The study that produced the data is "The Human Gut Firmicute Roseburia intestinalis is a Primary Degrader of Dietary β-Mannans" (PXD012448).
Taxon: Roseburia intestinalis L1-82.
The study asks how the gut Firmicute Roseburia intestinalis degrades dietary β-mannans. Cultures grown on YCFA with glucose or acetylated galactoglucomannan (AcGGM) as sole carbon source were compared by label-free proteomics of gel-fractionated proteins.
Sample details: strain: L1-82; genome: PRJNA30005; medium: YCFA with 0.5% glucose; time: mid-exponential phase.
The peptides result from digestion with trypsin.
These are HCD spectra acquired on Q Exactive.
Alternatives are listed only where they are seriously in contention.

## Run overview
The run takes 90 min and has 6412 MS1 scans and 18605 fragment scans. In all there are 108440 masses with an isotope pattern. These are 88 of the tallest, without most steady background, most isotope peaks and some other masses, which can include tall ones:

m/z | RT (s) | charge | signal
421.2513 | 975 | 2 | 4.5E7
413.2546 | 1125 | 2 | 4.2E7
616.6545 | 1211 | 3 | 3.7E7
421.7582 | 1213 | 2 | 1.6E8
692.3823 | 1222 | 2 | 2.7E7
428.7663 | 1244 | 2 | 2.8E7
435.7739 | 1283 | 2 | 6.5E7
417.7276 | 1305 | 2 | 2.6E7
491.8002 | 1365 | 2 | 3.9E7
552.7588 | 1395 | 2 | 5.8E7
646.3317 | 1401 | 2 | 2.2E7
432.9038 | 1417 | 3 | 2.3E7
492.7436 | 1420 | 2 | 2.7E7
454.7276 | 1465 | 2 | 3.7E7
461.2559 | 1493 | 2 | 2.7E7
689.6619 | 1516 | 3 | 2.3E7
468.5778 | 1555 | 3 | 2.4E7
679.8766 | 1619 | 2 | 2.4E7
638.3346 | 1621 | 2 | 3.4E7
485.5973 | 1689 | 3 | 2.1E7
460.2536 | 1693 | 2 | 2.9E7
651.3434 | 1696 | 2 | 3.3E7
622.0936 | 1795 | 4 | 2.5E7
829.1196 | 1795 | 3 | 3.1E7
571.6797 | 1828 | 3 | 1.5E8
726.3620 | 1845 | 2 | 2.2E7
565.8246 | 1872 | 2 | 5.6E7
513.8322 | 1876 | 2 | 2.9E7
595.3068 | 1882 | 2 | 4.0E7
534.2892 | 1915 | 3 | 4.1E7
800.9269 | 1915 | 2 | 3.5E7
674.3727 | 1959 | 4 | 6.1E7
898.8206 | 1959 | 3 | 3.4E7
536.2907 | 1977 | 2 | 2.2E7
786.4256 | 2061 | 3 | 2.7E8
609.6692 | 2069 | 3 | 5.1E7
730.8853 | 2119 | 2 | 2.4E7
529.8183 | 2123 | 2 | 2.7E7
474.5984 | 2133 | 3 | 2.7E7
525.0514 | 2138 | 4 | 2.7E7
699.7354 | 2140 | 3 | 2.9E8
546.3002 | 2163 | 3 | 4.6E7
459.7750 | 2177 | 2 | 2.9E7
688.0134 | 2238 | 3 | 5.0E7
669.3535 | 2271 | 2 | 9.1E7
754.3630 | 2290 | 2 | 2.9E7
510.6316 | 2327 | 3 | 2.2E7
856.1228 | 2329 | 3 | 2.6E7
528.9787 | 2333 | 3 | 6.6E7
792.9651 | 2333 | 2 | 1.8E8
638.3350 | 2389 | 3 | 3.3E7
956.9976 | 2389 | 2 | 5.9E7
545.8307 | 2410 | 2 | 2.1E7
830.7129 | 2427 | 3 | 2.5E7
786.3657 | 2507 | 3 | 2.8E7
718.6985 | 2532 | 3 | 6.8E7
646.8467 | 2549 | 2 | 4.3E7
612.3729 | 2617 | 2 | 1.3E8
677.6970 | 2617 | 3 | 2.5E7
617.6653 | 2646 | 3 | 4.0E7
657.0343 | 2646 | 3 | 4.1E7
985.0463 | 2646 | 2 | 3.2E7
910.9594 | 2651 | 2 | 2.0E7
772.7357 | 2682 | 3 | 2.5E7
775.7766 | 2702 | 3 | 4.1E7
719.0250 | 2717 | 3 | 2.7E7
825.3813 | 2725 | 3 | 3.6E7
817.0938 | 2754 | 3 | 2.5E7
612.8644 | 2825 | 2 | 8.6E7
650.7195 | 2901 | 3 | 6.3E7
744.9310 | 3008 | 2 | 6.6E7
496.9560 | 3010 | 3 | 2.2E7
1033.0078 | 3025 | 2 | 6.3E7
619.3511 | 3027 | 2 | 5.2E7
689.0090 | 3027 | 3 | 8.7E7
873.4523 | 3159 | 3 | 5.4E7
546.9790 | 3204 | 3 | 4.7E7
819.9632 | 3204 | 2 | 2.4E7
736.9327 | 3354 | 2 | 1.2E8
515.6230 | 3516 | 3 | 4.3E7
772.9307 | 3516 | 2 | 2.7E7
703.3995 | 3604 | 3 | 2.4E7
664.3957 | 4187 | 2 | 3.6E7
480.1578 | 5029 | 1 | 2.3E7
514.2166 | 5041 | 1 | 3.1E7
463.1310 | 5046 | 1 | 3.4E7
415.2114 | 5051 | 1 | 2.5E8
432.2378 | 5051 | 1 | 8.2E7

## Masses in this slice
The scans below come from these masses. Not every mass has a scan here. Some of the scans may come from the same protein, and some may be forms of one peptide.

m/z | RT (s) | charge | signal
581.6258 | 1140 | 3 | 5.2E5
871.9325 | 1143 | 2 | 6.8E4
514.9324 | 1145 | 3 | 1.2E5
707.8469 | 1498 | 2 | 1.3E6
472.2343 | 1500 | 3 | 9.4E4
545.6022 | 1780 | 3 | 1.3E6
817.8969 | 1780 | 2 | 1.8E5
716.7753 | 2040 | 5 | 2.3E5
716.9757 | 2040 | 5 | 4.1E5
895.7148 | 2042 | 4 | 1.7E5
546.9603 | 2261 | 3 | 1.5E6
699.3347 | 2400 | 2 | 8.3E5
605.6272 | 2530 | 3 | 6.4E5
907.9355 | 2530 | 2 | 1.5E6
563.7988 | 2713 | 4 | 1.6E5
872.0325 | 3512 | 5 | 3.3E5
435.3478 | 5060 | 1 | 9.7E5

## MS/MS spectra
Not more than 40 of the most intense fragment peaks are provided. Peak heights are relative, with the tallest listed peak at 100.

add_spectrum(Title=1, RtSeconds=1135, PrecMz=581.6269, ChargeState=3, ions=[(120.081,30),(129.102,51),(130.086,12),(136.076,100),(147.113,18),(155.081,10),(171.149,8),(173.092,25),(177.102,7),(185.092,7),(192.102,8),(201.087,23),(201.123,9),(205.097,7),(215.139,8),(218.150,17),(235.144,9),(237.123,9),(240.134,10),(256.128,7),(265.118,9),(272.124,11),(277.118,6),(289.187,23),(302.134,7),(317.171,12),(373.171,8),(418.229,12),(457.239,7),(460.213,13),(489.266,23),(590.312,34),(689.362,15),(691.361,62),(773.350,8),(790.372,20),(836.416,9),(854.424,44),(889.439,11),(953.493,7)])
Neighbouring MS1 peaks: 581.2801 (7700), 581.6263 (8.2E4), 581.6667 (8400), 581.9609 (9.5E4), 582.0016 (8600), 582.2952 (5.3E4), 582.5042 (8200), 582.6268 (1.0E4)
Fragment assignments:
mz,ion
147.113,y1 +K
218.150,y2 +A
289.187,y3 +A
418.229,y4 +E
489.266,y5 +A
590.312,y6 +T
691.361,y7 +T
854.424,y8 +Y
953.493,y9 +V
836.416,y15++
201.087,b2 +AE
457.239,b4 +KQ
790.372,b7 +GFE
889.439,b8 +V
129.102,y1-H2O
130.086,y1-NH3
201.123,y2-NH3
773.350,b7-NH3
173.092,a2
177.102,internal-GF-CO
205.097,internal-GF
237.123,internal-YT-CO
265.118,internal-YT
272.124,internal-AEA
277.118,internal-FE
302.134,internal-TAE
373.171,internal-TAEA
120.081,immonium F
136.076,immonium Y
Leading candidate: AEKQGFEVYTTAEAAK (very strong)

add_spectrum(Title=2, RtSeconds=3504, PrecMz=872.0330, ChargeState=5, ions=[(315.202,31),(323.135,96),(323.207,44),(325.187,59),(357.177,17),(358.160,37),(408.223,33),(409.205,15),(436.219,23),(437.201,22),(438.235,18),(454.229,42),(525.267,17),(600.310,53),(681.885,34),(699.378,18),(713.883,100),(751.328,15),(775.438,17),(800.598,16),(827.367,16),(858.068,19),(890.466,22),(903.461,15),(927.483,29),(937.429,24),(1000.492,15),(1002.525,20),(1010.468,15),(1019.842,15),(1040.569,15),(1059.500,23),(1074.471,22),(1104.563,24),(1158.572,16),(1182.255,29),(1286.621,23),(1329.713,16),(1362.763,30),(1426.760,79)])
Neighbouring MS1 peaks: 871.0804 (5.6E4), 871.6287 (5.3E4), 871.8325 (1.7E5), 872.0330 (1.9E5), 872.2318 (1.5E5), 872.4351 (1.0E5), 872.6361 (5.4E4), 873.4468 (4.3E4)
Fragment assignments:
mz,ion
315.202,y3 +APK
775.438,y7
890.466,y8 +D
1104.563,y10 +DV
1329.713,y12 +PK
1426.760,y13 +P
713.883,y13++
903.461,y24+++
1019.842,y27+++ +MFA
358.160,b3 +DIE
1362.763,y13-CH4SO
681.885,y13-CH4SO++
437.201,b4-H2O
323.207,internal-PPK
325.187,internal-PNL
357.177,internal-NLE
438.235,internal-PPKD
454.229,internal-IEPN
525.267,internal-PNLEA
Leading candidate: DIEPNLEAGNMLMFAHGFNIHFGC(+57.02)IVPPKDVDVTM(+15.99)IAPK at M+2 (moderate) / DIEPN(+0.98)LEAGNMLMFAHGFNIHFGC(+57.02)IVPPKDVDVTM(+15.99)IAPK at M+1 (very weak) / DIEPNLEAGN(+0.98)MLMFAHGFNIHFGC(+57.02)IVPPKDVDVTM(+15.99)IAPK at M+1 (very weak) / DIEPNLEAGNMLMFAHGFN(+0.98)IHFGC(+57.02)IVPPKDVDVTM(+15.99)IAPK at M+1 (very weak)
The extra dalton could be deamidation or an isotope peak.

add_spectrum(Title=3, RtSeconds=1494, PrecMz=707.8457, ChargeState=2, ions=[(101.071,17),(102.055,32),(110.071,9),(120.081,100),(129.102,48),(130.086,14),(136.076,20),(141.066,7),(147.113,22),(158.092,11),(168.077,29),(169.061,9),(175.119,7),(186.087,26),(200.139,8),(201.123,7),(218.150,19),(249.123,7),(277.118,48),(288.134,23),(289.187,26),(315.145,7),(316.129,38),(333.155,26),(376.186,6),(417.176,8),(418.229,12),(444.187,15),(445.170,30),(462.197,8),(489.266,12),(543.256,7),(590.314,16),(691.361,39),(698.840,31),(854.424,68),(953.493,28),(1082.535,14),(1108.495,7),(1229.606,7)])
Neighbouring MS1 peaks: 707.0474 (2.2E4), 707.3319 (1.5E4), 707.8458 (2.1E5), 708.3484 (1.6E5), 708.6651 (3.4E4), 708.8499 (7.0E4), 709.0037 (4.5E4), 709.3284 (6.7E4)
Against scan 1, the neutral mass is about 328.18 Da lighter. Recurring here: scan 1's y2, y3, y4, y5, y6, y7, y8 and y9. Moved by the same mass: scan 1's b7 to 462.197 (b4 here).
Fragment assignments:
mz,ion
147.113,y1 +K
218.150,y2 +A
289.187,y3 +A
418.229,y4 +E
489.266,y5 +A
590.314,y6 +T
691.361,y7 +T
854.424,y8 +Y
953.493,y9 +V
1082.535,y10 +E
1229.606,y11 +F
186.087,b2 +QG
333.155,b3 +F
462.197,b4 +E
129.102,y1-H2O
130.086,y1-NH3
200.139,y2-H2O
201.123,y2-NH3
168.077,b2-H2O
169.061,b2-NH3
315.145,b3-H2O
316.129,b3-NH3
444.187,b4-H2O
445.170,b4-NH3
543.256,b5-H2O
1108.495,b10-H2O
101.071,a1
158.092,a2
698.840,prec-H2O++
249.123,internal-FE-CO
277.118,internal-FE
376.186,internal-FEV
102.055,immonium E
120.081,immonium F
136.076,immonium Y
Leading candidate: QGFEVYTTAEAAK (very strong)

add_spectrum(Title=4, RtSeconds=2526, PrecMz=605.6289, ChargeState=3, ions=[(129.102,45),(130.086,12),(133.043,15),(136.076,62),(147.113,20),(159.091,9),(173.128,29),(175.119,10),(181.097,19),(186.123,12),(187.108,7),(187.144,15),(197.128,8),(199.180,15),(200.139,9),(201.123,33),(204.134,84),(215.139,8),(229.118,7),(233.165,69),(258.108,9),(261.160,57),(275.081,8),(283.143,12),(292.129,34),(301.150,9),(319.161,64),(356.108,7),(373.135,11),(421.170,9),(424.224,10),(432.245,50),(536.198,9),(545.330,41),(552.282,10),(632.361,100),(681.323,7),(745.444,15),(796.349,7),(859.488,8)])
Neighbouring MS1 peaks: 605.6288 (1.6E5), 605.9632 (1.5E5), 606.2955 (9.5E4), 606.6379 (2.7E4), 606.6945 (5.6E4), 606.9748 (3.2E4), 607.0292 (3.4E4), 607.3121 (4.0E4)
Fragment assignments:
mz,ion
147.113,y1 +K
204.134,y2 +G
319.161,y3 +D
432.245,y4 +L
545.330,y5 +L
632.361,y6 +S
745.444,y7 +L
859.488,y8 +N
261.160,b2 +IF
424.224,b3 +Y
552.282,b4 +Q
681.323,b5 +E
796.349,b6 +D
129.102,y1-H2O
130.086,y1-NH3
186.123,y2-H2O
187.108,y2-NH3
301.150,y3-H2O
233.165,a2
173.128,internal-LS-CO
201.123,internal-LS
229.118,internal-LD
258.108,internal-QE
275.081,internal-C(+57.02)N
292.129,internal-YQ
373.135,internal-QED
421.170,internal-YQE
536.198,internal-YQED
133.043,immonium C(cam)
136.076,immonium Y
Leading candidate: IFYQEDC(+57.02)NLSLLDGK (very strong)

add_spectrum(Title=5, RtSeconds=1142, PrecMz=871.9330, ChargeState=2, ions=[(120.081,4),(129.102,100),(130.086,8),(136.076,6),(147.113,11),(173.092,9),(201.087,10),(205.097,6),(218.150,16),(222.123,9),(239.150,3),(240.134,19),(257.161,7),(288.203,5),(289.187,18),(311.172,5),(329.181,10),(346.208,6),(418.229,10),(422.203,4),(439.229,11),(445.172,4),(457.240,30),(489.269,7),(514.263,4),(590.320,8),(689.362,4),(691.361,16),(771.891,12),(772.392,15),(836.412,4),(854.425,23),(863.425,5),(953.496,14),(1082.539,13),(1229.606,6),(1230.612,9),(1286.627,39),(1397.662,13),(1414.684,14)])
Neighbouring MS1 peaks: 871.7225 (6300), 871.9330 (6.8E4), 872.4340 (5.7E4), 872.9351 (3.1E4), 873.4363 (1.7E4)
The same neutral mass as scan 1, at another charge and at about the same time. The peaks in common include scan 1's y3, y4, y5, y6, y7, y8, y9 and y15++.
Fragment assignments:
mz,ion
147.113,y1 +K
218.150,y2 +A
289.187,y3 +A
418.229,y4 +E
489.269,y5 +A
590.320,y6 +T
691.361,y7 +T
854.425,y8 +Y
953.496,y9 +V
1082.539,y10 +E
1229.606,y11 +F
1286.627,y12 +G
1414.684,y13 +Q
771.891,y14++ +K
836.412,y15++ +E
201.087,b2 +AE
329.181,b3 +K
457.240,b4 +Q
514.263,b5 +G
129.102,y1-H2O
130.086,y1-NH3
1397.662,y13-NH3
311.172,b3-H2O
439.229,b4-H2O
173.092,a2
863.425,prec-NH3++
205.097,internal-GF
257.161,internal-KQ
120.081,immonium F
136.076,immonium Y
772.392,y14++ 13C
1230.612,y11 13C
Leading candidate: AEKQGFEVYTTAEAAK (very strong)

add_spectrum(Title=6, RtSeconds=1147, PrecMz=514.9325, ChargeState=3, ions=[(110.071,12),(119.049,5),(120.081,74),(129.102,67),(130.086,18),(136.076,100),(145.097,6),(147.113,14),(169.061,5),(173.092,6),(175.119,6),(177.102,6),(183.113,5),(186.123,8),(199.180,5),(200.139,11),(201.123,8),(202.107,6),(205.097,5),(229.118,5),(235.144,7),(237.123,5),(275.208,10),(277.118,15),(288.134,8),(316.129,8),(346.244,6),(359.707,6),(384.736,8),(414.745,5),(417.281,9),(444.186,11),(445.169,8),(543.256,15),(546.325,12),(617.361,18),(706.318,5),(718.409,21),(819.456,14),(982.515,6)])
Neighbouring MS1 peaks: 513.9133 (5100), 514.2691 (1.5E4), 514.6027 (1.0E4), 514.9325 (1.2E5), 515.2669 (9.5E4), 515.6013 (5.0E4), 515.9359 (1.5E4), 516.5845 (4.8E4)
Against scan 3, this peptide measures about 128.10 Da heavier. The peaks in common include that scan's y1. Moved by the same mass: scan 3's y2 to 346.244 (y3 here), y3 to 417.281 (y4 here), y4 to 546.325 (y5 here), y5 to 617.361 (y6 here), y6 to 718.409 (y7 here).
Fragment assignments:
mz,ion
147.113,y1 +K
275.208,y2 +K
346.244,y3 +A
417.281,y4 +A
546.325,y5 +E
617.361,y6 +A
718.409,y7 +T
359.707,y7++
819.456,y8 +T
982.515,y9 +Y
129.102,y1-H2O
130.086,y1-NH3
169.061,b2-NH3
316.129,b3-NH3
444.186,b4-H2O
445.169,b4-NH3
543.256,b5-H2O
706.318,b6-H2O
145.097,internal-TA-CO
173.092,internal-TA
177.102,internal-GF-CO
200.139,internal-AK
201.123,internal-EV-CO
205.097,internal-GF
229.118,internal-EV
277.118,internal-FE
120.081,immonium F
136.076,immonium Y
Leading candidate: QGFEVYTTAEAAKK (very strong)

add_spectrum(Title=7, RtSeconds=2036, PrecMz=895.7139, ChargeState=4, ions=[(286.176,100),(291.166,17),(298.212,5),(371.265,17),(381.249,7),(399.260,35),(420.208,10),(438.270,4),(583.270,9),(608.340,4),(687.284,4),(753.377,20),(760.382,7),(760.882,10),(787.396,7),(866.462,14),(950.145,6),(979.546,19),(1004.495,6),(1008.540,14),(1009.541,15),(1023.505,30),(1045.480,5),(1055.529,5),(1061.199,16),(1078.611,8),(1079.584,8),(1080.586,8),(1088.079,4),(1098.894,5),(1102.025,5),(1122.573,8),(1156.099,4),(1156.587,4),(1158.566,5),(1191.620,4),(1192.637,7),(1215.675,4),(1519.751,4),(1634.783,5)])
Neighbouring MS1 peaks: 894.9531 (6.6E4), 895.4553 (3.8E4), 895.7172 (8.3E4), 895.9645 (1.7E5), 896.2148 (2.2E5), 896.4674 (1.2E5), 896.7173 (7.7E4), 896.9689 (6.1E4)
Fragment assignments:
mz,ion
291.166,y3 +GSK
420.208,y4 +E
583.270,y5 +Y
753.377,y7 +GL
866.462,y8 +I
979.546,y9 +I
1078.611,y10 +V
1215.675,y11 +H
608.340,y11++
1519.751,y14 +SGC(+57.02)
760.382,y14++
1634.783,y15 +D
1156.099,y21++
1191.620,y22++ +A
950.145,y27+++
1004.495,y28+++ +Y
1023.505,y29+++ +G
1061.199,y30+++ +I
1098.894,y31+++ +I
1122.573,y32+++ +A
286.176,b3 +TIA
399.260,b4 +I
381.249,b4-H2O
371.265,a4
298.212,internal-IAI
760.882,y14++ 13C
Leading candidate: TIAIIGYGSQGHAHALNLKDSGC(+57.02)HVIIGLYEGSK (very strong)

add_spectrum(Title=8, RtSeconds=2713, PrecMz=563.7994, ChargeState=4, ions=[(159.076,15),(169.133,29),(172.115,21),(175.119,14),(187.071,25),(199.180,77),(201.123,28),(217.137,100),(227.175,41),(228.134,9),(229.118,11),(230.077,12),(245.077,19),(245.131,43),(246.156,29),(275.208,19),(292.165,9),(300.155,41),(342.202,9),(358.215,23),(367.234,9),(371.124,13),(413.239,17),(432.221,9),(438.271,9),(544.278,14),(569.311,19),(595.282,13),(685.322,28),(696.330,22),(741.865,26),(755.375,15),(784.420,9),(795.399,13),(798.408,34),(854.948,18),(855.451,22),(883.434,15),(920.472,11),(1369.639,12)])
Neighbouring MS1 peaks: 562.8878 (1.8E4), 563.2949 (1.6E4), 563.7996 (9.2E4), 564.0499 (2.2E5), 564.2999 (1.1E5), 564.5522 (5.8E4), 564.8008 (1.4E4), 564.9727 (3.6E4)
Fragment assignments:
mz,ion
275.208,y2 +KK
438.271,y3 +Y
569.311,y4 +M
755.375,y6 +AD
883.434,y7 +Q
1369.639,y11
685.322,y11++
741.865,y12++ +I
798.408,y13++ +L
854.948,y14++ +I
920.472,y15++ +M
187.071,b2 +AD
300.155,b3 +I
413.239,b4 +I
544.278,b5 +M
159.076,a2
342.202,internal-DII
358.215,internal-IIM
855.451,y14++ 13C
Leading candidate: ADIIMILINDEKQADMYKK (very strong)

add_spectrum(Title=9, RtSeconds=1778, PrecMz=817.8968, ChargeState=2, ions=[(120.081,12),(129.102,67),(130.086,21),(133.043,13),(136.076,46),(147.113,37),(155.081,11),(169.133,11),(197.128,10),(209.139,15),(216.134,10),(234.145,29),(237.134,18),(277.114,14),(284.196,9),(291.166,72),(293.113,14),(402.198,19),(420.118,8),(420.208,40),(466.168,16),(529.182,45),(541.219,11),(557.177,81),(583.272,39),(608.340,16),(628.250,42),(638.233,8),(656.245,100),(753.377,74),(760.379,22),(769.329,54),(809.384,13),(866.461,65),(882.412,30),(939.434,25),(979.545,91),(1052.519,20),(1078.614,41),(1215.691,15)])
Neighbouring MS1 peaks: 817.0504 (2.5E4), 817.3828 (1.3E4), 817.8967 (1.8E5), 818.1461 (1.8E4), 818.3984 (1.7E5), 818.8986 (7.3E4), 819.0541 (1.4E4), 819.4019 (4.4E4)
Relative to scan 7, the neutral mass is about 1945.05 Da lighter. Recurring here: scan 7's y4, y5, y7, y8, y9, y10, y11++ and y14++.
Fragment assignments:
mz,ion
147.113,y1 +K
234.145,y2 +S
291.166,y3 +G
420.208,y4 +E
583.272,y5 +Y
753.377,y7 +GL
866.461,y8 +I
979.545,y9 +I
1078.614,y10 +V
608.340,y11++ +H
760.379,y14++ +SGC(+57.02)
420.118,b4
557.177,b5 +H
656.245,b6 +V
769.329,b7 +I
882.412,b8 +I
939.434,b9 +G
1052.519,b10 +L
129.102,y1-H2O
130.086,y1-NH3
216.134,y2-H2O
402.198,y4-H2O
638.233,b6-H2O
529.182,a5
628.250,a6
809.384,prec-NH3++
209.139,internal-HV-CO
237.134,internal-HV
284.196,internal-IIG
293.113,internal-YE
133.043,immonium C(cam)
136.076,immonium Y
Leading candidate: DSGC(+57.02)HVIIGLYEGSK (very strong)

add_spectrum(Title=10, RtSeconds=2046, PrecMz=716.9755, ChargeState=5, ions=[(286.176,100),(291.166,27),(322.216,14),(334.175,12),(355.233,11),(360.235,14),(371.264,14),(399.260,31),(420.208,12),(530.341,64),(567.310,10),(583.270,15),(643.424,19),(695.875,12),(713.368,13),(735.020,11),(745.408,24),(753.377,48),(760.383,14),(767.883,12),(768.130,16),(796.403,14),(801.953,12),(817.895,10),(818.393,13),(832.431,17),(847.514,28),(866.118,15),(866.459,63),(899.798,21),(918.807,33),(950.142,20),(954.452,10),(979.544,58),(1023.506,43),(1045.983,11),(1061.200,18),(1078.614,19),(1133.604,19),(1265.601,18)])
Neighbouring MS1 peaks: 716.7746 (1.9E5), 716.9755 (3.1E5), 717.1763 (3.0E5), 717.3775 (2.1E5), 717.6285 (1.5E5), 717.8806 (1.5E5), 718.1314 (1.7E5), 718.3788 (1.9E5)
Fragment assignments:
mz,ion
291.166,y3 +GSK
420.208,y4 +E
583.270,y5 +Y
753.377,y7 +GL
866.459,y8 +I
979.544,y9 +I
1078.614,y10 +V
760.383,y14++
817.895,y15++ +D
950.142,y27+++
1023.506,y29+++ +GY
1061.200,y30+++ +I
286.176,b3 +TIA
399.260,b4 +I
371.264,a4
713.368,prec-NH3^5
334.175,internal-IGY
355.233,internal-AIIG
818.393,y15++ 13C
Leading candidate: TIAIIGYGSQGHAHALNLKDSGC(+57.02)HVIIGLYEGSK at M+1 (moderate) / TIAIIGYGSQGHAHALN(+0.98)LKDSGC(+57.02)HVIIGLYEGSK (very weak) / TIAIIGYGSQ(+0.98)GHAHALNLKDSGC(+57.02)HVIIGLYEGSK (very weak)
The extra dalton could be deamidation or an isotope peak.

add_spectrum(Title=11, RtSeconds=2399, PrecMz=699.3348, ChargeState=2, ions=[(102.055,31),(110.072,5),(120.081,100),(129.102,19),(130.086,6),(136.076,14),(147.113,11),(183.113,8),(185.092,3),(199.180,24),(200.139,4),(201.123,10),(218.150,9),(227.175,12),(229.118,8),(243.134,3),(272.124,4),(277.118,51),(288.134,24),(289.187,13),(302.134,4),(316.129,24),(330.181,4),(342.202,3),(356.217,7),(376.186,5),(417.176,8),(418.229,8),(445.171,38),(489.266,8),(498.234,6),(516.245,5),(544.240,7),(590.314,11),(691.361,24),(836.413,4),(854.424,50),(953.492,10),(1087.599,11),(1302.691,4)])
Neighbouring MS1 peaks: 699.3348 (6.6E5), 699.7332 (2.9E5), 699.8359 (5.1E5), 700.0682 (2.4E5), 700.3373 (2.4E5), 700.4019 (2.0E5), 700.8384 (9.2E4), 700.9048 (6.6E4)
Compared with scan 3, this peptide measures about 17.02 Da lighter. Shared peaks include scan 3's y2, y3, y4, y5, y6, y7, y8 and y9. Moved by the same mass: scan 3's b3 to 316.129, b4 to 445.171.
Fragment assignments:
mz,ion
147.113,y1 +K
218.150,y2 +A
289.187,y3 +A
418.229,y4 +E
489.266,y5 +A
590.314,y6 +T
691.361,y7 +T
854.424,y8 +Y
953.492,y9 +V
316.129,b3 +(-17.03)-QGF
445.171,b4 +E
544.240,b5 +V
129.102,y1-H2O
130.086,y1-NH3
200.139,y2-H2O
201.123,y2-NH3
836.413,y8-H2O
288.134,a3
417.176,a4
516.245,a5
229.118,internal-EV
272.124,internal-AEA
277.118,internal-FE
302.134,internal-TAE
376.186,internal-FEV
102.055,immonium E
120.081,immonium F
136.076,immonium Y
Leading candidate: (-17.03)-QGFEVYTTAEAAK (very strong)

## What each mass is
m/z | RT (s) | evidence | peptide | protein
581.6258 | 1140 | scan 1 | AEKQGFEVYTTAEAAK | ilvC
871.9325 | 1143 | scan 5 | AEKQGFEVYTTAEAAK | ilvC
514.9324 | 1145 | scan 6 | QGFEVYTTAEAAKK | ilvC
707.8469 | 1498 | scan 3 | QGFEVYTTAEAAK | ilvC
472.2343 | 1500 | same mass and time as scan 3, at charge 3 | QGFEVYTTAEAAK | ilvC
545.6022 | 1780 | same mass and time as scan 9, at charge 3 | DSGC(+57.02)HVIIGLYEGSK | ilvC
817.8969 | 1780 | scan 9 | DSGC(+57.02)HVIIGLYEGSK | ilvC
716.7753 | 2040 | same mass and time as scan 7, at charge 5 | TIAIIGYGSQGHAHALNLKDSGC(+57.02)HVIIGLYEGSK | ilvC
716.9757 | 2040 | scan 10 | TIAIIGYGSQGHAHALNLKDSGC(+57.02)HVIIGLYEGSK at M+1 (uncertain) | ilvC
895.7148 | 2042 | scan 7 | TIAIIGYGSQGHAHALNLKDSGC(+57.02)HVIIGLYEGSK | ilvC
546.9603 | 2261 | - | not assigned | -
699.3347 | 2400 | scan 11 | (-17.03)-QGFEVYTTAEAAK | ilvC
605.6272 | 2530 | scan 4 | IFYQEDC(+57.02)NLSLLDGK | ilvC
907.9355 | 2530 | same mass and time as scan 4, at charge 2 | IFYQEDC(+57.02)NLSLLDGK | ilvC
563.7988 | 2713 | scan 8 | ADIIMILINDEKQADMYKK | ilvC
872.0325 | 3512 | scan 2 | DIEPNLEAGNMLMFAHGFNIHFGC(+57.02)IVPPKDVDVTM(+15.99)IAPK at M+2 (uncertain) | ilvC
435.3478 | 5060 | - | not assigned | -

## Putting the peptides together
- Scans 1, 2, 3, 4, 5, 6, 7, 8, 9, 10 and 11: 8 peptides of Ketol-acid reductoisomerase (NADP(+)) (ilvC, C7GFH3). These scans cover residues 5-53 and 58-132 of its 340 residues.